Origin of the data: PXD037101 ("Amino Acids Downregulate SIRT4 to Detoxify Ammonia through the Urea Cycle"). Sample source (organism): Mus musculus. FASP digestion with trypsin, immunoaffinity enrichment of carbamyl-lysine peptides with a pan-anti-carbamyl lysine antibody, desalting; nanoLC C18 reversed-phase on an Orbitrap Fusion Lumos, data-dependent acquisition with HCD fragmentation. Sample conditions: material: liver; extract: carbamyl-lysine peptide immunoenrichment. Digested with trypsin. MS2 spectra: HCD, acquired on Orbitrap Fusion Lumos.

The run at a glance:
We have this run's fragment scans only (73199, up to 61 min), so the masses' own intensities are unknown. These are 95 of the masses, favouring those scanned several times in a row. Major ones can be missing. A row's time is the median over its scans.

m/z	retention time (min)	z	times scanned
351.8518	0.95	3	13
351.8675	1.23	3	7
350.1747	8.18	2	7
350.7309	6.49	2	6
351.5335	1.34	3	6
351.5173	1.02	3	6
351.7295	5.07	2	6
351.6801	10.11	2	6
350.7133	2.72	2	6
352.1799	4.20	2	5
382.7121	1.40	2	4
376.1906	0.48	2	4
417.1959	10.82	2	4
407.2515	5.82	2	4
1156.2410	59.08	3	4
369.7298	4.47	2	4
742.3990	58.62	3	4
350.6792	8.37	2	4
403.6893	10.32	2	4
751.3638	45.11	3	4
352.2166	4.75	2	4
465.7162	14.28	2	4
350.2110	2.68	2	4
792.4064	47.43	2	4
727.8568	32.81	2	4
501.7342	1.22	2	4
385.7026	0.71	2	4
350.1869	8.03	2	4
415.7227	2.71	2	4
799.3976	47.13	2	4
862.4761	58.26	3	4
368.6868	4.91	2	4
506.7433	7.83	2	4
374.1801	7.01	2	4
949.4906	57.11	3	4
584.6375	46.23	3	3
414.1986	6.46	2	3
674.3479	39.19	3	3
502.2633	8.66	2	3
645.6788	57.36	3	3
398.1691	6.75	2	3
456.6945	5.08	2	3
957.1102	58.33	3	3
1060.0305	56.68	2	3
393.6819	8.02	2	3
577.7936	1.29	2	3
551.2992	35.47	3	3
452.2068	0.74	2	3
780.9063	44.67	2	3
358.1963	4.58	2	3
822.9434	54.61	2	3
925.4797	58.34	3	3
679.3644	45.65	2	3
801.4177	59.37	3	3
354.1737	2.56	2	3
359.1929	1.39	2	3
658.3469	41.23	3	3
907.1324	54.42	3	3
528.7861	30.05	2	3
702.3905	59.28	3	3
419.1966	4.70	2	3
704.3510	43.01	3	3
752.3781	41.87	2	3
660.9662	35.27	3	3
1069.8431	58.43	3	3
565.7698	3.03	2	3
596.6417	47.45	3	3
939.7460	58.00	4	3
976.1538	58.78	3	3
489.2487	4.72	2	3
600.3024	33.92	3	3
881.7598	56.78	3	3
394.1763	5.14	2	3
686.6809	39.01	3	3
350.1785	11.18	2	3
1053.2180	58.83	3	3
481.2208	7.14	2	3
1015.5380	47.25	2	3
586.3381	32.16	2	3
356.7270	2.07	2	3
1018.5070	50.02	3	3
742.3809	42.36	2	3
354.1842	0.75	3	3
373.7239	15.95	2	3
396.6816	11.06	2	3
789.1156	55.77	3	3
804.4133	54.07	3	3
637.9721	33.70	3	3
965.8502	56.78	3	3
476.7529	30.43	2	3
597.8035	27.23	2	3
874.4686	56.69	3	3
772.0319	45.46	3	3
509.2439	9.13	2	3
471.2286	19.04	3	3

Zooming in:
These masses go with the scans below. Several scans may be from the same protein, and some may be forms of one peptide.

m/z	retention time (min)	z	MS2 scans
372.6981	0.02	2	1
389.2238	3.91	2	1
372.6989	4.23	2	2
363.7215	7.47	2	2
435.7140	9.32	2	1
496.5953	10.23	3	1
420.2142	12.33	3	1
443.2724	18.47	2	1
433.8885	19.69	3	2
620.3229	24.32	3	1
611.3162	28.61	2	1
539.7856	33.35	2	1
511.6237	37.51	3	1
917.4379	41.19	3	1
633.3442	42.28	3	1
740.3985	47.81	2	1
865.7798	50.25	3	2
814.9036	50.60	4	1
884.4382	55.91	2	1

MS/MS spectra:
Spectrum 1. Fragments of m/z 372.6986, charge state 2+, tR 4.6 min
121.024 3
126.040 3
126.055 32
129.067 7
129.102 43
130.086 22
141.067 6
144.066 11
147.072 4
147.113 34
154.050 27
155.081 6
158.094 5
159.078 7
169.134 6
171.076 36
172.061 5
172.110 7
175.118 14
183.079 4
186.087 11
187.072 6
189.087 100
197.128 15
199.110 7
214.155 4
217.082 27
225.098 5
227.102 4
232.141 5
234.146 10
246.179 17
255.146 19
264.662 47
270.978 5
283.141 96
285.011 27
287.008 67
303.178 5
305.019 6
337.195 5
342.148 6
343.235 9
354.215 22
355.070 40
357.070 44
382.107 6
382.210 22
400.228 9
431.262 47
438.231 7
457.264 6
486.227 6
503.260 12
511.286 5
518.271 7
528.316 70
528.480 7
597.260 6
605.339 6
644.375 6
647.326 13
Candidate peptides:
  SEPGQVK (prob. 85%)
  other (prob. 15%)
From: Aldo-keto reductase family 1 member A1 (Akr1a1, Q9JII6)
Peak assignments:
m/z 129.10: y_1-H2O
m/z 130.09: y_1-NH3
m/z 147.11: y_1
m/z 189.09: a_2
m/z 217.08: b_2
m/z 246.18: y_2
m/z 264.66: y_5²⁺
m/z 283.14: int PGQ
m/z 382.21: int PGQV
m/z 431.26: y_4
m/z 511.29: y_5-NH3
m/z 528.32: y_5

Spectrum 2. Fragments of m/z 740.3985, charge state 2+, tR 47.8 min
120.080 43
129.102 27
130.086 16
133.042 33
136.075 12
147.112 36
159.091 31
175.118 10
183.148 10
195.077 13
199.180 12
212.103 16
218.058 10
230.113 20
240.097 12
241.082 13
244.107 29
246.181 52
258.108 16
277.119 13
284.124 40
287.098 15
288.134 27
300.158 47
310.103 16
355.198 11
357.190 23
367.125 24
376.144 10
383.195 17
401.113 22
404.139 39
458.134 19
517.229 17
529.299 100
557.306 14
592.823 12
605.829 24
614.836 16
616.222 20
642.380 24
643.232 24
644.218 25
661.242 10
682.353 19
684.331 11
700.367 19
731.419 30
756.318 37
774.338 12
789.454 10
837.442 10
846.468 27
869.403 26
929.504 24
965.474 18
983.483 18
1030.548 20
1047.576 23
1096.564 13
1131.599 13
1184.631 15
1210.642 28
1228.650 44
Candidate peptides: none found

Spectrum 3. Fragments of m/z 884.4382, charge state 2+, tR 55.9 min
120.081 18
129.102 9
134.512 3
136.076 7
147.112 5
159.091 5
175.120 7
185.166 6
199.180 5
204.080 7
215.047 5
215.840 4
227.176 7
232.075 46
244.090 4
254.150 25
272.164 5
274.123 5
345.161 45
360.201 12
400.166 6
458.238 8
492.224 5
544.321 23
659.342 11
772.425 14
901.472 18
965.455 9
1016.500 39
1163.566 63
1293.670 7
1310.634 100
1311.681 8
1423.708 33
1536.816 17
Candidate peptides:
  AC[Carbamidomethyl]LIFFDEIDAIGGAR (prob. 99%)
From: 26S proteasome regulatory subunit 7 (Psmc2, P46471)
Peak assignments:
m/z 120.08: F immonium
m/z 175.12: y_1
m/z 199.18: int LI-CO
m/z 204.08: a_2
m/z 227.18: int LI
m/z 232.08: b_2
m/z 274.12: int C[Carbamidomethyl]L
m/z 345.16: b_3
m/z 360.20: y_4
m/z 458.24: b_4
m/z 544.32: y_6
m/z 659.34: y_7
m/z 772.43: y_8
m/z 901.47: y_9
m/z 1016.50: y_10
m/z 1163.57: y_11
m/z 1310.63: y_12
m/z 1423.71: y_13
m/z 1536.82: y_14

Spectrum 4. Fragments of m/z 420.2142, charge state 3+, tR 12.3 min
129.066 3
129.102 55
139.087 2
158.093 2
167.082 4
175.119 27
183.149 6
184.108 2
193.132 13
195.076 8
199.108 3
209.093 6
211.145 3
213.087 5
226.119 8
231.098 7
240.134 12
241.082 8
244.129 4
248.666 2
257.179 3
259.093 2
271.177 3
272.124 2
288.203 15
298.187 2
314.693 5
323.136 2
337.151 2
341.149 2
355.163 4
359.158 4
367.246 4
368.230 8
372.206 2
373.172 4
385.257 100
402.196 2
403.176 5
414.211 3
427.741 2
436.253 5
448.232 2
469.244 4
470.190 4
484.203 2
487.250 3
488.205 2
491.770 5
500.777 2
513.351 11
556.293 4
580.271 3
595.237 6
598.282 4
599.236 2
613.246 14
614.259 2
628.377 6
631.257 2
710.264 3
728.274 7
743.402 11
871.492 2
Candidate peptides:
  EEEKDDKPIR (prob. 99%)
From: 26S proteasome regulatory subunit 7 (Psmc2, P46471)
Peak assignments:
m/z 158.09: y_1-NH3
m/z 175.12: y_1
m/z 183.15: int PI-CO
m/z 193.13: y_3²⁺
m/z 211.15: int PI
m/z 231.10: a_2
m/z 241.08: b_2-H2O
m/z 244.13: int KD
m/z 248.67: y_4-NH3²⁺
m/z 257.18: y_4²⁺
m/z 259.09: b_2
m/z 271.18: y_2-NH3
m/z 288.20: y_2
m/z 314.69: y_5²⁺
m/z 355.16: int EKD-H2O
m/z 359.16: int KDD
m/z 367.25: y_3-H2O
m/z 368.23: y_3-NH3
m/z 372.21: y_6²⁺
m/z 373.17: int EKD
m/z 385.26: y_3
m/z 414.21: precursor-H2O³⁺
m/z 427.74: y_7-NH3²⁺
m/z 436.25: y_7²⁺
m/z 487.25: int KDDK
m/z 491.77: y_8-H2O²⁺
m/z 500.78: y_8²⁺
m/z 513.35: y_4
m/z 556.29: y_9-H2O²⁺
m/z 613.25: b_5-H2O
m/z 628.38: y_5
m/z 631.26: b_5
m/z 728.27: b_6-H2O
m/z 743.40: y_6
m/z 871.49: y_7

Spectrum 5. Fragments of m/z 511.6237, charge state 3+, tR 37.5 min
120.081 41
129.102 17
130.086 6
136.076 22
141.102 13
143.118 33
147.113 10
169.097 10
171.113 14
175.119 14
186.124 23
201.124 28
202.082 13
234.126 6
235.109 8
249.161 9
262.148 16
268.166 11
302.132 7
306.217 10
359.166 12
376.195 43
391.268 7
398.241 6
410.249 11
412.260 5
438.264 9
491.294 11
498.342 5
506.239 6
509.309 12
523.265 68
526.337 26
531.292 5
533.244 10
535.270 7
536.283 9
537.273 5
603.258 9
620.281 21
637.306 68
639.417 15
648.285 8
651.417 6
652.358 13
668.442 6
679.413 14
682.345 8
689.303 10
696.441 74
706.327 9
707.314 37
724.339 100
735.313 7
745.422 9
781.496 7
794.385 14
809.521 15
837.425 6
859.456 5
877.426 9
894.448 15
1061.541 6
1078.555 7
Candidate peptides:
  GLVK[Carbamidomethyl]ALGLSNFNSR (prob. 70%)
  other (prob. 30%)
From: Aldo-keto reductase family 1 member A1 (Akr1a1, Q9JII6), if the peptide is right
Peak assignments:
m/z 120.08: F immonium
m/z 143.12: a_2
m/z 171.11: b_2
m/z 175.12: y_1
m/z 201.12: int LS
m/z 202.08: int SN
m/z 262.15: y_2
m/z 359.17: y_3-NH3
m/z 376.20: y_3
m/z 438.26: b_4-NH3
m/z 498.34: a_5
m/z 506.24: y_4-NH3
m/z 509.31: b_5-NH3
m/z 523.27: y_4
m/z 526.34: b_5
m/z 620.28: y_5-NH3
m/z 637.31: y_5
m/z 639.42: b_6
m/z 668.44: a_7
m/z 679.41: b_7-NH3
m/z 696.44: b_7
m/z 706.33: y_6-H2O
m/z 707.31: y_6-NH3
m/z 724.34: y_6
m/z 809.52: b_8
m/z 837.43: y_7
m/z 877.43: y_8-NH3
m/z 894.45: y_8
m/z 1061.54: y_10-NH3
m/z 1078.56: y_10

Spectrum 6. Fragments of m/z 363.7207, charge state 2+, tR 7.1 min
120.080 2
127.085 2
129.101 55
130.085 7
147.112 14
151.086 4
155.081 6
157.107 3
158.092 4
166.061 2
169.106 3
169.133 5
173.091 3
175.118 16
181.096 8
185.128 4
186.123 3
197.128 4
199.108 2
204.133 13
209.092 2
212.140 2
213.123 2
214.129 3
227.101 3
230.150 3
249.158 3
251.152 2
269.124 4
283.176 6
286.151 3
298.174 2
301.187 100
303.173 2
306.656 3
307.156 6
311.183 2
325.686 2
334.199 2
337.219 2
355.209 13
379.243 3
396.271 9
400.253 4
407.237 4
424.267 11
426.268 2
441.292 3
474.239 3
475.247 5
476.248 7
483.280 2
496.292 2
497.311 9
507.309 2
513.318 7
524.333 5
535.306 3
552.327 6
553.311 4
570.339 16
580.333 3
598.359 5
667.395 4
Candidate peptides:
  RGPLAGR (prob. 99%)
From: Exocyst complex component 7 (Exoc7, A2AAN3)
Peak assignments:
m/z 157.11: y_1-H2O
m/z 158.09: y_1-NH3
m/z 175.12: y_1
m/z 214.13: b_2
m/z 286.15: y_3-NH3
m/z 303.17: y_3
m/z 311.18: b_3
m/z 355.21: precursor-NH3²⁺
m/z 396.27: a_4
m/z 407.24: b_4-NH3
m/z 424.27: b_4
m/z 496.29: y_5-NH3
m/z 513.32: y_5
m/z 524.33: a_6
m/z 535.31: b_6-NH3
m/z 552.33: b_6
m/z 553.31: y_6-NH3
m/z 570.34: y_6
Probable second peptide in the scan: KTPVPGK [z=2] - y_1 147.11, y_2 204.13, b_2 230.15, y_3 301.19, y_4 400.25, b_4 426.27, y_5 497.31, y_6 598.36

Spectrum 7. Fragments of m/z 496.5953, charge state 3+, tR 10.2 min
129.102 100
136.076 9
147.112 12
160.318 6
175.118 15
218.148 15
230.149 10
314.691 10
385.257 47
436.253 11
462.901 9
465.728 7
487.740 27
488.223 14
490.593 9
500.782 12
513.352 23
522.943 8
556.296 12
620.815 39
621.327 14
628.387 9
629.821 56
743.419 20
Against scan 4, the neutral mass is about 229.14 Da heavier. The peaks in common include scan 4's y_1, y_3, y_4, y_5, y_5²⁺, y_6, y_7²⁺ and y_8²⁺.
Candidate peptides:
  TKEEEKDDKPIR (prob. 99%)
From: 26S proteasome regulatory subunit 7 (Psmc2, P46471)
Peak assignments:
m/z 175.12: y_1
m/z 230.15: b_2
m/z 314.69: y_5²⁺
m/z 385.26: y_3
m/z 436.25: y_7²⁺
m/z 488.22: b_8²⁺
m/z 490.59: precursor-H2O³⁺
m/z 500.78: y_8²⁺
m/z 513.35: y_4
m/z 556.30: y_9-H2O²⁺
m/z 620.82: y_10-H2O²⁺
m/z 628.39: y_5
m/z 629.82: y_10²⁺
m/z 743.42: y_6

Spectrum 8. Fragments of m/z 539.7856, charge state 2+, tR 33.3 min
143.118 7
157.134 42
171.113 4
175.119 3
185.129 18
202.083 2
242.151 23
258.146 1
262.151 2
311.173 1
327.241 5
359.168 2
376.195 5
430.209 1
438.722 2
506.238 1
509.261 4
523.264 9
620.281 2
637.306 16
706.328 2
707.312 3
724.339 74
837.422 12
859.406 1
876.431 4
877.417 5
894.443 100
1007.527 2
Candidate peptides:
  ALGLSNFNSR (prob. 99%)
From: Aldo-keto reductase family 1 member A1 (Akr1a1, Q9JII6)
Peak assignments:
m/z 143.12: int LG-CO
m/z 157.13: a_2
m/z 171.11: int LG
m/z 175.12: y_1
m/z 185.13: b_2
m/z 202.08: int SN
m/z 242.15: b_3
m/z 258.15: int GLS
m/z 262.15: y_2
m/z 359.17: y_3-NH3
m/z 376.20: y_3
m/z 438.72: y_8-H2O²⁺
m/z 506.24: y_4-NH3
m/z 523.26: y_4
m/z 620.28: y_5-NH3
m/z 637.31: y_5
m/z 706.33: y_6-H2O
m/z 707.31: y_6-NH3
m/z 724.34: y_6
m/z 837.42: y_7
m/z 876.43: y_8-H2O
m/z 877.42: y_8-NH3
m/z 894.44: y_8
m/z 1007.53: y_9

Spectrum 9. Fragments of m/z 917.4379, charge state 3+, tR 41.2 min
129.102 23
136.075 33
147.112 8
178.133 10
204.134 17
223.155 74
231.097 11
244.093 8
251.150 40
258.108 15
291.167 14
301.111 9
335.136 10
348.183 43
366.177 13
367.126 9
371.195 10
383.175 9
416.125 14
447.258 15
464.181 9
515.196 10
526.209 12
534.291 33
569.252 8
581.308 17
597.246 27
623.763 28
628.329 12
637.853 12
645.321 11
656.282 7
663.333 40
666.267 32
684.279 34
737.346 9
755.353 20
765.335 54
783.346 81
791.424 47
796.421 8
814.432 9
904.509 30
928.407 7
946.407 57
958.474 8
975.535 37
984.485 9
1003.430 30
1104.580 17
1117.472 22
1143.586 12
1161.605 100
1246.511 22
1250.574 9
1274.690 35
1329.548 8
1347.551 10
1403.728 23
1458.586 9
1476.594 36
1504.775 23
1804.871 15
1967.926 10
Candidate peptides:
  HIDC[Carbamidomethyl]ASVYGNETEIGEALKESVGSGK (prob. 99%)
From: Aldo-keto reductase family 1 member A1 (Akr1a1, Q9JII6)
Peak assignments:
m/z 129.10: y_1-H2O
m/z 136.08: Y immonium
m/z 147.11: y_1
m/z 204.13: y_2
m/z 223.16: a_2
m/z 231.10: int ET
m/z 244.09: int NE
m/z 251.15: b_2
m/z 258.11: int GEA
m/z 291.17: y_3
m/z 335.14: int YGN
m/z 348.18: y_4
m/z 366.18: b_3
m/z 371.20: int IGEA
m/z 383.18: b_7-H2O²⁺
m/z 447.26: y_5
m/z 526.21: b_4
m/z 534.29: y_6
m/z 569.25: a_5
m/z 581.31: y_12²⁺
m/z 597.25: b_5
m/z 623.76: b_11²⁺
m/z 637.85: y_13²⁺
m/z 645.32: y_7-H2O
m/z 656.28: a_6
m/z 663.33: y_7
m/z 666.27: b_6-H2O
m/z 684.28: b_6
m/z 755.35: a_7
m/z 765.34: b_7-H2O
m/z 783.35: b_7
m/z 791.42: y_8
m/z 904.51: y_9
m/z 928.41: b_8-H2O
m/z 946.41: b_8
m/z 975.54: y_10
m/z 984.49: y_19²⁺
m/z 1003.43: b_9
m/z 1104.58: y_11
m/z 1117.47: b_10
m/z 1143.59: y_12-H2O
m/z 1161.61: y_12
m/z 1246.51: b_11
m/z 1250.57: y_24²⁺
m/z 1274.69: y_13
m/z 1329.55: b_12-H2O
m/z 1347.55: b_12
m/z 1403.73: y_14
m/z 1458.59: b_13-H2O
m/z 1476.59: b_13
m/z 1504.78: y_15
m/z 1804.87: y_18
m/z 1967.93: y_19

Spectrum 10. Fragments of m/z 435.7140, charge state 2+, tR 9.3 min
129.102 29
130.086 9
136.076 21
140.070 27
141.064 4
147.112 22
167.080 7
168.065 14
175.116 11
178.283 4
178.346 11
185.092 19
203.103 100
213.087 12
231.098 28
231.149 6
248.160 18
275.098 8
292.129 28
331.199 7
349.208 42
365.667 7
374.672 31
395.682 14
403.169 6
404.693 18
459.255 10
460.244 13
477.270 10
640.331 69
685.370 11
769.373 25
Candidate peptides:
  TEYQTTK (prob. 99%)
From: Band 4.1-like protein 5 (Epb41l5, Q8BGS1)
Peak assignments:
m/z 129.10: y_1-H2O
m/z 130.09: y_1-NH3
m/z 136.08: Y immonium
m/z 147.11: y_1
m/z 203.10: a_2
m/z 213.09: b_2-H2O
m/z 231.10: b_2
m/z 248.16: y_2
m/z 292.13: int YQ
m/z 331.20: y_3-H2O
m/z 349.21: y_3
m/z 459.26: y_4-H2O
m/z 460.24: y_4-NH3
m/z 477.27: y_4
m/z 640.33: y_5
m/z 769.37: y_6

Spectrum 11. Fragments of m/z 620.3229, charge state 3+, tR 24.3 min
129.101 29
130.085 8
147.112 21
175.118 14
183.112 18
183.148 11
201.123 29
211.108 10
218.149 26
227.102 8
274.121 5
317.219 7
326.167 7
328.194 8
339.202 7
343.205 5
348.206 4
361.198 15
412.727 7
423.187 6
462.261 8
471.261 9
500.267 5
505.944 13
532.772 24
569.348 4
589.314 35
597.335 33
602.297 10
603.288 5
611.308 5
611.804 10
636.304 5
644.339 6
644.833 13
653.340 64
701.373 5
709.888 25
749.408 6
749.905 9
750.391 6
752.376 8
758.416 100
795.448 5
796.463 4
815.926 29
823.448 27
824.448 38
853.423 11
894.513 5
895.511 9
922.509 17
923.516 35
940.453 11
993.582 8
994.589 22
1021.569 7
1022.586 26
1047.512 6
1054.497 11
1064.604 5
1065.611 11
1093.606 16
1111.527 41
Candidate peptides:
  EVDPLQISSHRPHTSR (prob. 99%)
From: Proteasome inhibitor PI31 subunit (Psmf1, Q8BHL8)
Peak assignments:
m/z 175.12: y_1
m/z 201.12: a_2
m/z 211.11: b_2-H2O
m/z 339.20: int PLQ
m/z 423.19: b_4-H2O
m/z 500.27: y_4
m/z 505.94: y_13³⁺
m/z 532.77: y_9²⁺
m/z 589.31: y_10²⁺
m/z 644.34: y_11-H2O²⁺
m/z 644.83: y_11-NH3²⁺
m/z 653.34: y_11²⁺
m/z 701.37: y_12-NH3²⁺
m/z 709.89: y_12²⁺
m/z 749.41: y_13-H2O²⁺
m/z 749.91: y_13-NH3²⁺
m/z 758.42: y_13²⁺
m/z 815.93: y_14²⁺
m/z 1047.51: y_9-NH3

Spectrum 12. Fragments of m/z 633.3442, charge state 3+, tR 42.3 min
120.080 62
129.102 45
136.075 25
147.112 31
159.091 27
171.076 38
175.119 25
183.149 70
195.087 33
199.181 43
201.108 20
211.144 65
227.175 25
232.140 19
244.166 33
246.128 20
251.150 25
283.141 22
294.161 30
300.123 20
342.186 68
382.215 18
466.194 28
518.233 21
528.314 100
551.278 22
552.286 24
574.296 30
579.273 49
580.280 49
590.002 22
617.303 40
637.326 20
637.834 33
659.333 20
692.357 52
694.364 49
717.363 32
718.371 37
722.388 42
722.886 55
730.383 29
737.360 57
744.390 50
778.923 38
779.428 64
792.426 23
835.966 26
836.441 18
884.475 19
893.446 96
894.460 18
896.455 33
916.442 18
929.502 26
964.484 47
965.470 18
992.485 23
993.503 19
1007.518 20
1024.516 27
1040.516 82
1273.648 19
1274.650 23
Candidate peptides:
  MPLIGLGTWK[Carbamidomethyl]SEPGQVK (prob. 40%)
  other (prob. 60%)
From: Aldo-keto reductase family 1 member A1 (Akr1a1, Q9JII6), if the peptide is right
Peak assignments:
m/z 129.10: y_1-H2O
m/z 147.11: y_1
m/z 159.09: W immonium
m/z 201.11: a_2
m/z 342.19: b_3
m/z 528.31: y_5
m/z 637.33: y_11²⁺
m/z 722.39: y_13²⁺
m/z 722.89: y_13²⁺ M+1
m/z 744.39: y_7
m/z 778.92: y_14²⁺
m/z 779.43: y_14²⁺ M+1
m/z 929.50: y_8
m/z 1273.65: y_11
m/z 1274.65: y_11 M+1

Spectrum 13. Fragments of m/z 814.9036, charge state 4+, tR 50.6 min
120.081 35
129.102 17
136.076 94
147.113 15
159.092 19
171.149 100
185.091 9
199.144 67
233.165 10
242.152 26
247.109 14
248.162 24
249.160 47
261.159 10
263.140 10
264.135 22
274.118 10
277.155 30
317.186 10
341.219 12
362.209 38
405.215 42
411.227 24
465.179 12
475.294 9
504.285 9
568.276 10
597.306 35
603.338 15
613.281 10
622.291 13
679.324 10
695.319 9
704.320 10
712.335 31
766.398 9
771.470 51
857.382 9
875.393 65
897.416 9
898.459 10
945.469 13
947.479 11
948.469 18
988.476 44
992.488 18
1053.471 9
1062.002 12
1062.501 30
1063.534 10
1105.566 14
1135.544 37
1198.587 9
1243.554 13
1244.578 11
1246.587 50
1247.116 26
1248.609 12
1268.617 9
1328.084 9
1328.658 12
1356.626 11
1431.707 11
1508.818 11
Candidate peptides:
  VVYLQYPSLAPHHQC[Carbamidomethyl]SQLFLYDWYTK (prob. 99%)
From: Acylamino-acid-releasing enzyme (Apeh, Q8R146)
Peak assignments:
m/z 120.08: F immonium
m/z 129.10: y_1-H2O
m/z 136.08: Y immonium
m/z 147.11: y_1
m/z 159.09: W immonium
m/z 171.15: a_2
m/z 185.09: int PS
m/z 199.14: b_2
m/z 233.17: int LF-CO
m/z 242.15: int LQ
m/z 248.16: y_2
m/z 249.16: int YL-CO
m/z 261.16: int LF
m/z 263.14: int VY
m/z 277.16: int YL
m/z 362.21: b_3
m/z 405.22: int YLQ
m/z 411.23: y_3
m/z 465.18: int YDW
m/z 475.29: b_4
m/z 504.29: int VYLQ
m/z 568.28: y_8²⁺
m/z 597.31: y_4
m/z 603.34: b_5
m/z 712.34: y_5
m/z 857.38: y_6-H2O
m/z 875.39: y_6
m/z 988.48: y_7
m/z 1053.47: y_16-NH3²⁺
m/z 1062.00: y_16²⁺
m/z 1135.54: y_8
m/z 1248.61: y_9

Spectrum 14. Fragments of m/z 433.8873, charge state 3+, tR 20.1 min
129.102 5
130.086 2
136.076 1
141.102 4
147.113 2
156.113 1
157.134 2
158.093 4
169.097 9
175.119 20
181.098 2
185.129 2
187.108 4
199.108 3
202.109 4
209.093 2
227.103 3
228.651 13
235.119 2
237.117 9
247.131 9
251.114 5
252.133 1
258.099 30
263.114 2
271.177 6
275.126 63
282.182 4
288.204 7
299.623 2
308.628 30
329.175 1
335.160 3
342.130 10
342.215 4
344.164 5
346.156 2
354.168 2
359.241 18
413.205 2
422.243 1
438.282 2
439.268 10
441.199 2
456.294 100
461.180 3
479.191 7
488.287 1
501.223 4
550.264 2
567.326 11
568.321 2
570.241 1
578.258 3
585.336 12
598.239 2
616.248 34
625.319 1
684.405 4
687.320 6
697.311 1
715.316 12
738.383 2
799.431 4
Candidate peptides:
  HHPEDVEPALR (prob. 99%)
From: Aldo-keto reductase family 1 member A1 (Akr1a1, Q9JII6)
Peak assignments:
m/z 141.10: int PA-CO
m/z 157.13: int AL-CO
m/z 158.09: y_1-NH3
m/z 169.10: int PA
m/z 175.12: y_1
m/z 185.13: int AL
m/z 199.11: int PE-CO
m/z 209.09: int PE-H2O
m/z 227.10: int PE
m/z 228.65: y_4²⁺
m/z 235.12: int HP
m/z 247.13: a_2
m/z 251.11: b_4²⁺
m/z 271.18: y_2-NH3
m/z 275.13: b_2
m/z 282.18: int PAL
m/z 288.20: y_2
m/z 299.62: b_5-H2O²⁺
m/z 308.63: b_5²⁺
m/z 342.13: int PED
m/z 342.22: y_3-NH3
m/z 354.17: b_3-H2O
m/z 359.24: y_3
m/z 438.28: y_4-H2O
m/z 439.27: y_4-NH3
m/z 441.20: int PEDV
m/z 456.29: y_4
m/z 479.19: int HPED
m/z 501.22: b_4
m/z 567.33: y_5-H2O
m/z 570.24: int PEDVE
m/z 585.34: y_5
m/z 598.24: b_5-H2O
m/z 616.25: b_5
m/z 684.41: y_6
m/z 687.32: a_6
m/z 697.31: b_6-H2O
m/z 715.32: b_6
m/z 799.43: y_7

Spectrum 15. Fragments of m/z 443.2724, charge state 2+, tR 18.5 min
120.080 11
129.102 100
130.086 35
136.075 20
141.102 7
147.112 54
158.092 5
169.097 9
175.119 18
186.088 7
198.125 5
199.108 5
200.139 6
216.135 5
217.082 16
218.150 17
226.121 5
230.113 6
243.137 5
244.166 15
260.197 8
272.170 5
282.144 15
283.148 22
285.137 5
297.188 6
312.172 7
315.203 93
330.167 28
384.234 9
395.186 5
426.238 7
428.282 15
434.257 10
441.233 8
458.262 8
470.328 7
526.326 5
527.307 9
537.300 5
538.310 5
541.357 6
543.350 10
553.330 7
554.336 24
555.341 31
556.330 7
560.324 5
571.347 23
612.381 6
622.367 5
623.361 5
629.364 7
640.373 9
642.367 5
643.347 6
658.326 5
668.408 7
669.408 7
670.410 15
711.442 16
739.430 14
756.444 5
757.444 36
Candidate peptides:
  KSELLPAK (prob. 99%)
From: Proteasome inhibitor PI31 subunit (Psmf1, Q8BHL8)
Peak assignments:
m/z 129.10: y_1-H2O
m/z 130.09: y_1-NH3
m/z 147.11: y_1
m/z 198.13: b_2-H2O
m/z 199.11: b_2-NH3
m/z 200.14: y_2-H2O
m/z 216.14: b_2
m/z 218.15: y_2
m/z 315.20: y_3
m/z 330.17: int SEL
m/z 428.28: y_4
m/z 441.23: b_4-NH3
m/z 458.26: b_4
m/z 543.35: a_5
m/z 553.33: b_5-H2O
m/z 571.35: b_5
m/z 668.41: b_6
m/z 670.41: y_6
m/z 711.44: a_7
m/z 739.43: b_7
m/z 757.44: y_7

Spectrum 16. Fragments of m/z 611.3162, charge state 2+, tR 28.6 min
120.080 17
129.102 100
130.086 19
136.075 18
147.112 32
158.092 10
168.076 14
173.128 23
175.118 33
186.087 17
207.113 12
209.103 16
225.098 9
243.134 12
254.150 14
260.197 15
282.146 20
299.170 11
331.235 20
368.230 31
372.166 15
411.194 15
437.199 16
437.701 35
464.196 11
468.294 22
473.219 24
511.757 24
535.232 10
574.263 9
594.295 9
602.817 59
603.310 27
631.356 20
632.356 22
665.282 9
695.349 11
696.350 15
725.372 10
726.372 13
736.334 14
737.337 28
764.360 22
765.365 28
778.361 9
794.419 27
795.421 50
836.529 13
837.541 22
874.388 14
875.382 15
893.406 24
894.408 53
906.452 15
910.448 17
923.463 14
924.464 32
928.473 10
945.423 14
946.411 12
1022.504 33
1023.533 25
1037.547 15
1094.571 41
Candidate peptides:
  QGLEYYHALK (prob. 99%)
From: Acylamino-acid-releasing enzyme (Apeh, Q8R146)
Peak assignments:
m/z 129.10: y_1-H2O
m/z 130.09: y_1-NH3
m/z 136.08: Y immonium
m/z 147.11: y_1
m/z 158.09: a_2
m/z 168.08: b_2-H2O
m/z 186.09: b_2
m/z 260.20: y_2
m/z 282.15: b_3-NH3
m/z 299.17: b_3
m/z 331.24: y_3
m/z 372.17: int YHA
m/z 437.20: b_7-H2O²⁺
m/z 464.20: int YYH
m/z 468.29: y_4
m/z 535.23: int YYHA
m/z 631.36: y_5
m/z 736.33: b_6-H2O
m/z 794.42: y_6
m/z 923.46: y_7

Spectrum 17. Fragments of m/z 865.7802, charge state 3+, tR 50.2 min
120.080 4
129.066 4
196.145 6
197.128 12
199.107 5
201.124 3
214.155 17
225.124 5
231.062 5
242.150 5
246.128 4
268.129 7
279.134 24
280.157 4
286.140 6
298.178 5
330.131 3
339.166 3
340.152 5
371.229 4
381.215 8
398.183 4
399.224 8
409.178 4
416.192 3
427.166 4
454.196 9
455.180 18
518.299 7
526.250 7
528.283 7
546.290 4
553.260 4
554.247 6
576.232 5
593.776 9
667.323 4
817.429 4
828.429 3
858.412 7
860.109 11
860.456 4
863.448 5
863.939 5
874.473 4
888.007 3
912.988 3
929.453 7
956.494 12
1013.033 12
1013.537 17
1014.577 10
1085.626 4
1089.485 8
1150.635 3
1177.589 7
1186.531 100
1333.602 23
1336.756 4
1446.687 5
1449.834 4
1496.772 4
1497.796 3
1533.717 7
Candidate peptides:
  QIDDVLSVASVRPAVLQVEC[Carbamidomethyl]HPY (prob. 90%)
From: Aldo-keto reductase family 1 member A1 (Akr1a1, Q9JII6)
Peak assignments:
m/z 214.16: a_2
m/z 225.12: b_2-NH3
m/z 242.15: b_2
m/z 279.13: y_2
m/z 330.13: int DDV
m/z 339.17: b_3-H2O
m/z 340.15: b_3-NH3
m/z 371.23: int LSVA
m/z 398.18: y_3-H2O
m/z 416.19: y_3
m/z 454.20: b_4-H2O
m/z 455.18: b_4-NH3
m/z 553.26: b_5-H2O
m/z 554.25: b_5-NH3
m/z 576.23: y_4
m/z 667.32: b_6-NH3
m/z 860.11: precursor-NH3³⁺
m/z 863.45: y_15²⁺
m/z 912.99: y_16²⁺
m/z 956.49: y_17²⁺
m/z 1013.03: y_18²⁺
m/z 1013.54: y_18²⁺ M+1
m/z 1177.59: y_21²⁺

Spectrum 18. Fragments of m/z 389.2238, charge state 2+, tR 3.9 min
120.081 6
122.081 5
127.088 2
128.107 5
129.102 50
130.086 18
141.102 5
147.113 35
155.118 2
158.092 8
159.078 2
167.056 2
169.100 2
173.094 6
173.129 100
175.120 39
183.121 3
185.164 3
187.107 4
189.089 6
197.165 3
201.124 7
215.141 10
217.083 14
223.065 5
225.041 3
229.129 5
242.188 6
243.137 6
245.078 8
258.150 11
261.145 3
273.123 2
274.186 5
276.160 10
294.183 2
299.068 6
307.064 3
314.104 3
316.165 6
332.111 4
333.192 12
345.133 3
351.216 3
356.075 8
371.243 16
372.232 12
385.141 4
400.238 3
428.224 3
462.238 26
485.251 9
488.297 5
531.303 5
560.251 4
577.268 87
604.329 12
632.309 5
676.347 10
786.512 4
Candidate peptides: none found

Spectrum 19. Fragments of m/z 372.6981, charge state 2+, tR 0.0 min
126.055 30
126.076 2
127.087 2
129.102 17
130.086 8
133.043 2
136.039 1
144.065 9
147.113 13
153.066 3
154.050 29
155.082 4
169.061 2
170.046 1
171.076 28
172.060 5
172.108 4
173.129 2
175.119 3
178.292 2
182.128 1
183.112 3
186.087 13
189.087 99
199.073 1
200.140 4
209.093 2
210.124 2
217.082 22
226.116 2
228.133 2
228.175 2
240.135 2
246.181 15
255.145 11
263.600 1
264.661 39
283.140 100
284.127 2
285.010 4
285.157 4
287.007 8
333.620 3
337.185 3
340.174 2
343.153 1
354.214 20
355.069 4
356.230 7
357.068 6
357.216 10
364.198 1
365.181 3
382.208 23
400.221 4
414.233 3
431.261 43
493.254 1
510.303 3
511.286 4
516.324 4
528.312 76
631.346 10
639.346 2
Same precursor as scan 1, but 5 min earlier. The peaks in common include that scan's b_2, y_1, y_2, y_4, y_5 and y_5²⁺.
Candidate peptides:
  SEPGQVK (prob. 85%)
  other (prob. 15%)
From: Aldo-keto reductase family 1 member A1 (Akr1a1, Q9JII6)
Peak assignments:
m/z 127.09: int PG-CO
m/z 129.10: y_1-H2O
m/z 130.09: y_1-NH3
m/z 147.11: y_1
m/z 155.08: int PG
m/z 186.09: int GQ
m/z 189.09: a_2
m/z 199.07: b_2-H2O
m/z 200.14: int QV-CO
m/z 217.08: b_2
m/z 228.13: int QV
m/z 246.18: y_2
m/z 264.66: y_5²⁺
m/z 283.14: int PGQ
m/z 284.13: int EPG
m/z 285.16: int GQV
m/z 356.23: y_3-H2O
m/z 357.22: y_3-NH3
m/z 382.21: int PGQV
m/z 414.23: y_4-NH3
m/z 431.26: y_4
m/z 511.29: y_5-NH3
m/z 528.31: y_5
m/z 639.35: y_6-H2O

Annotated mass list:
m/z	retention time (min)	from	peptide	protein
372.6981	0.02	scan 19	SEPGQVK	Akr1a1
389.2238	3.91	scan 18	unknown	-
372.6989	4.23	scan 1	SEPGQVK	Akr1a1
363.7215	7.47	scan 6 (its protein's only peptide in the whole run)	RGPLAGR	Exoc7 (rests on one peptide)
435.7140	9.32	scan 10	TEYQTTK	Epb41l5
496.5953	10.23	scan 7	TKEEEKDDKPIR	Psmc2
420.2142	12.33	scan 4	EEEKDDKPIR	Psmc2
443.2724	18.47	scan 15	KSELLPAK	Psmf1
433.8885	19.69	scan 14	HHPEDVEPALR	Akr1a1
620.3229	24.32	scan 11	EVDPLQISSHRPHTSR	Psmf1
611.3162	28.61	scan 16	QGLEYYHALK	Apeh
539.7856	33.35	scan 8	ALGLSNFNSR	Akr1a1
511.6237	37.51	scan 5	GLVK[Carbamidomethyl]ALGLSNFNSR (uncertain)	Akr1a1, if the peptide is right
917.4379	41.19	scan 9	HIDC[Carbamidomethyl]ASVYGNETEIGEALKESVGSGK	Akr1a1
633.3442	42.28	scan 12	MPLIGLGTWK[Carbamidomethyl]SEPGQVK (only a guess)	Akr1a1, if the peptide is right
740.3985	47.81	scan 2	unknown	-
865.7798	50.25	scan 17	QIDDVLSVASVRPAVLQVEC[Carbamidomethyl]HPY	Akr1a1
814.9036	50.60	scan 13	VVYLQYPSLAPHHQC[Carbamidomethyl]SQLFLYDWYTK	Apeh
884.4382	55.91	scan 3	AC[Carbamidomethyl]LIFFDEIDAIGGAR	Psmc2

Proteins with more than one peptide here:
- Scans 1, 8, 9, 14, 17 and 19: 5 peptides of Aldo-keto reductase family 1 member A1 (Akr1a1, Q9JII6). These scans cover residues 24-30, 43-68, 86-96 and 158-190 of its 325 residues. Scans 5 and 12 may belong here too.
- Scans 3, 4 and 7: 3 peptides of 26S proteasome regulatory subunit 7 (Psmc2, P46471). These scans cover residues 12-23 and 269-284 of its 433 residues.
- Scans 11 and 15: 2 peptides of Proteasome inhibitor PI31 subunit (Psmf1, Q8BHL8). These scans cover residues 50-57 and 165-180 of its 271 residues.
- Scans 13 and 16: 2 peptides of Acylamino-acid-releasing enzyme (Apeh, Q8R146). These scans cover residues 314-339 and 682-691 of its 732 residues.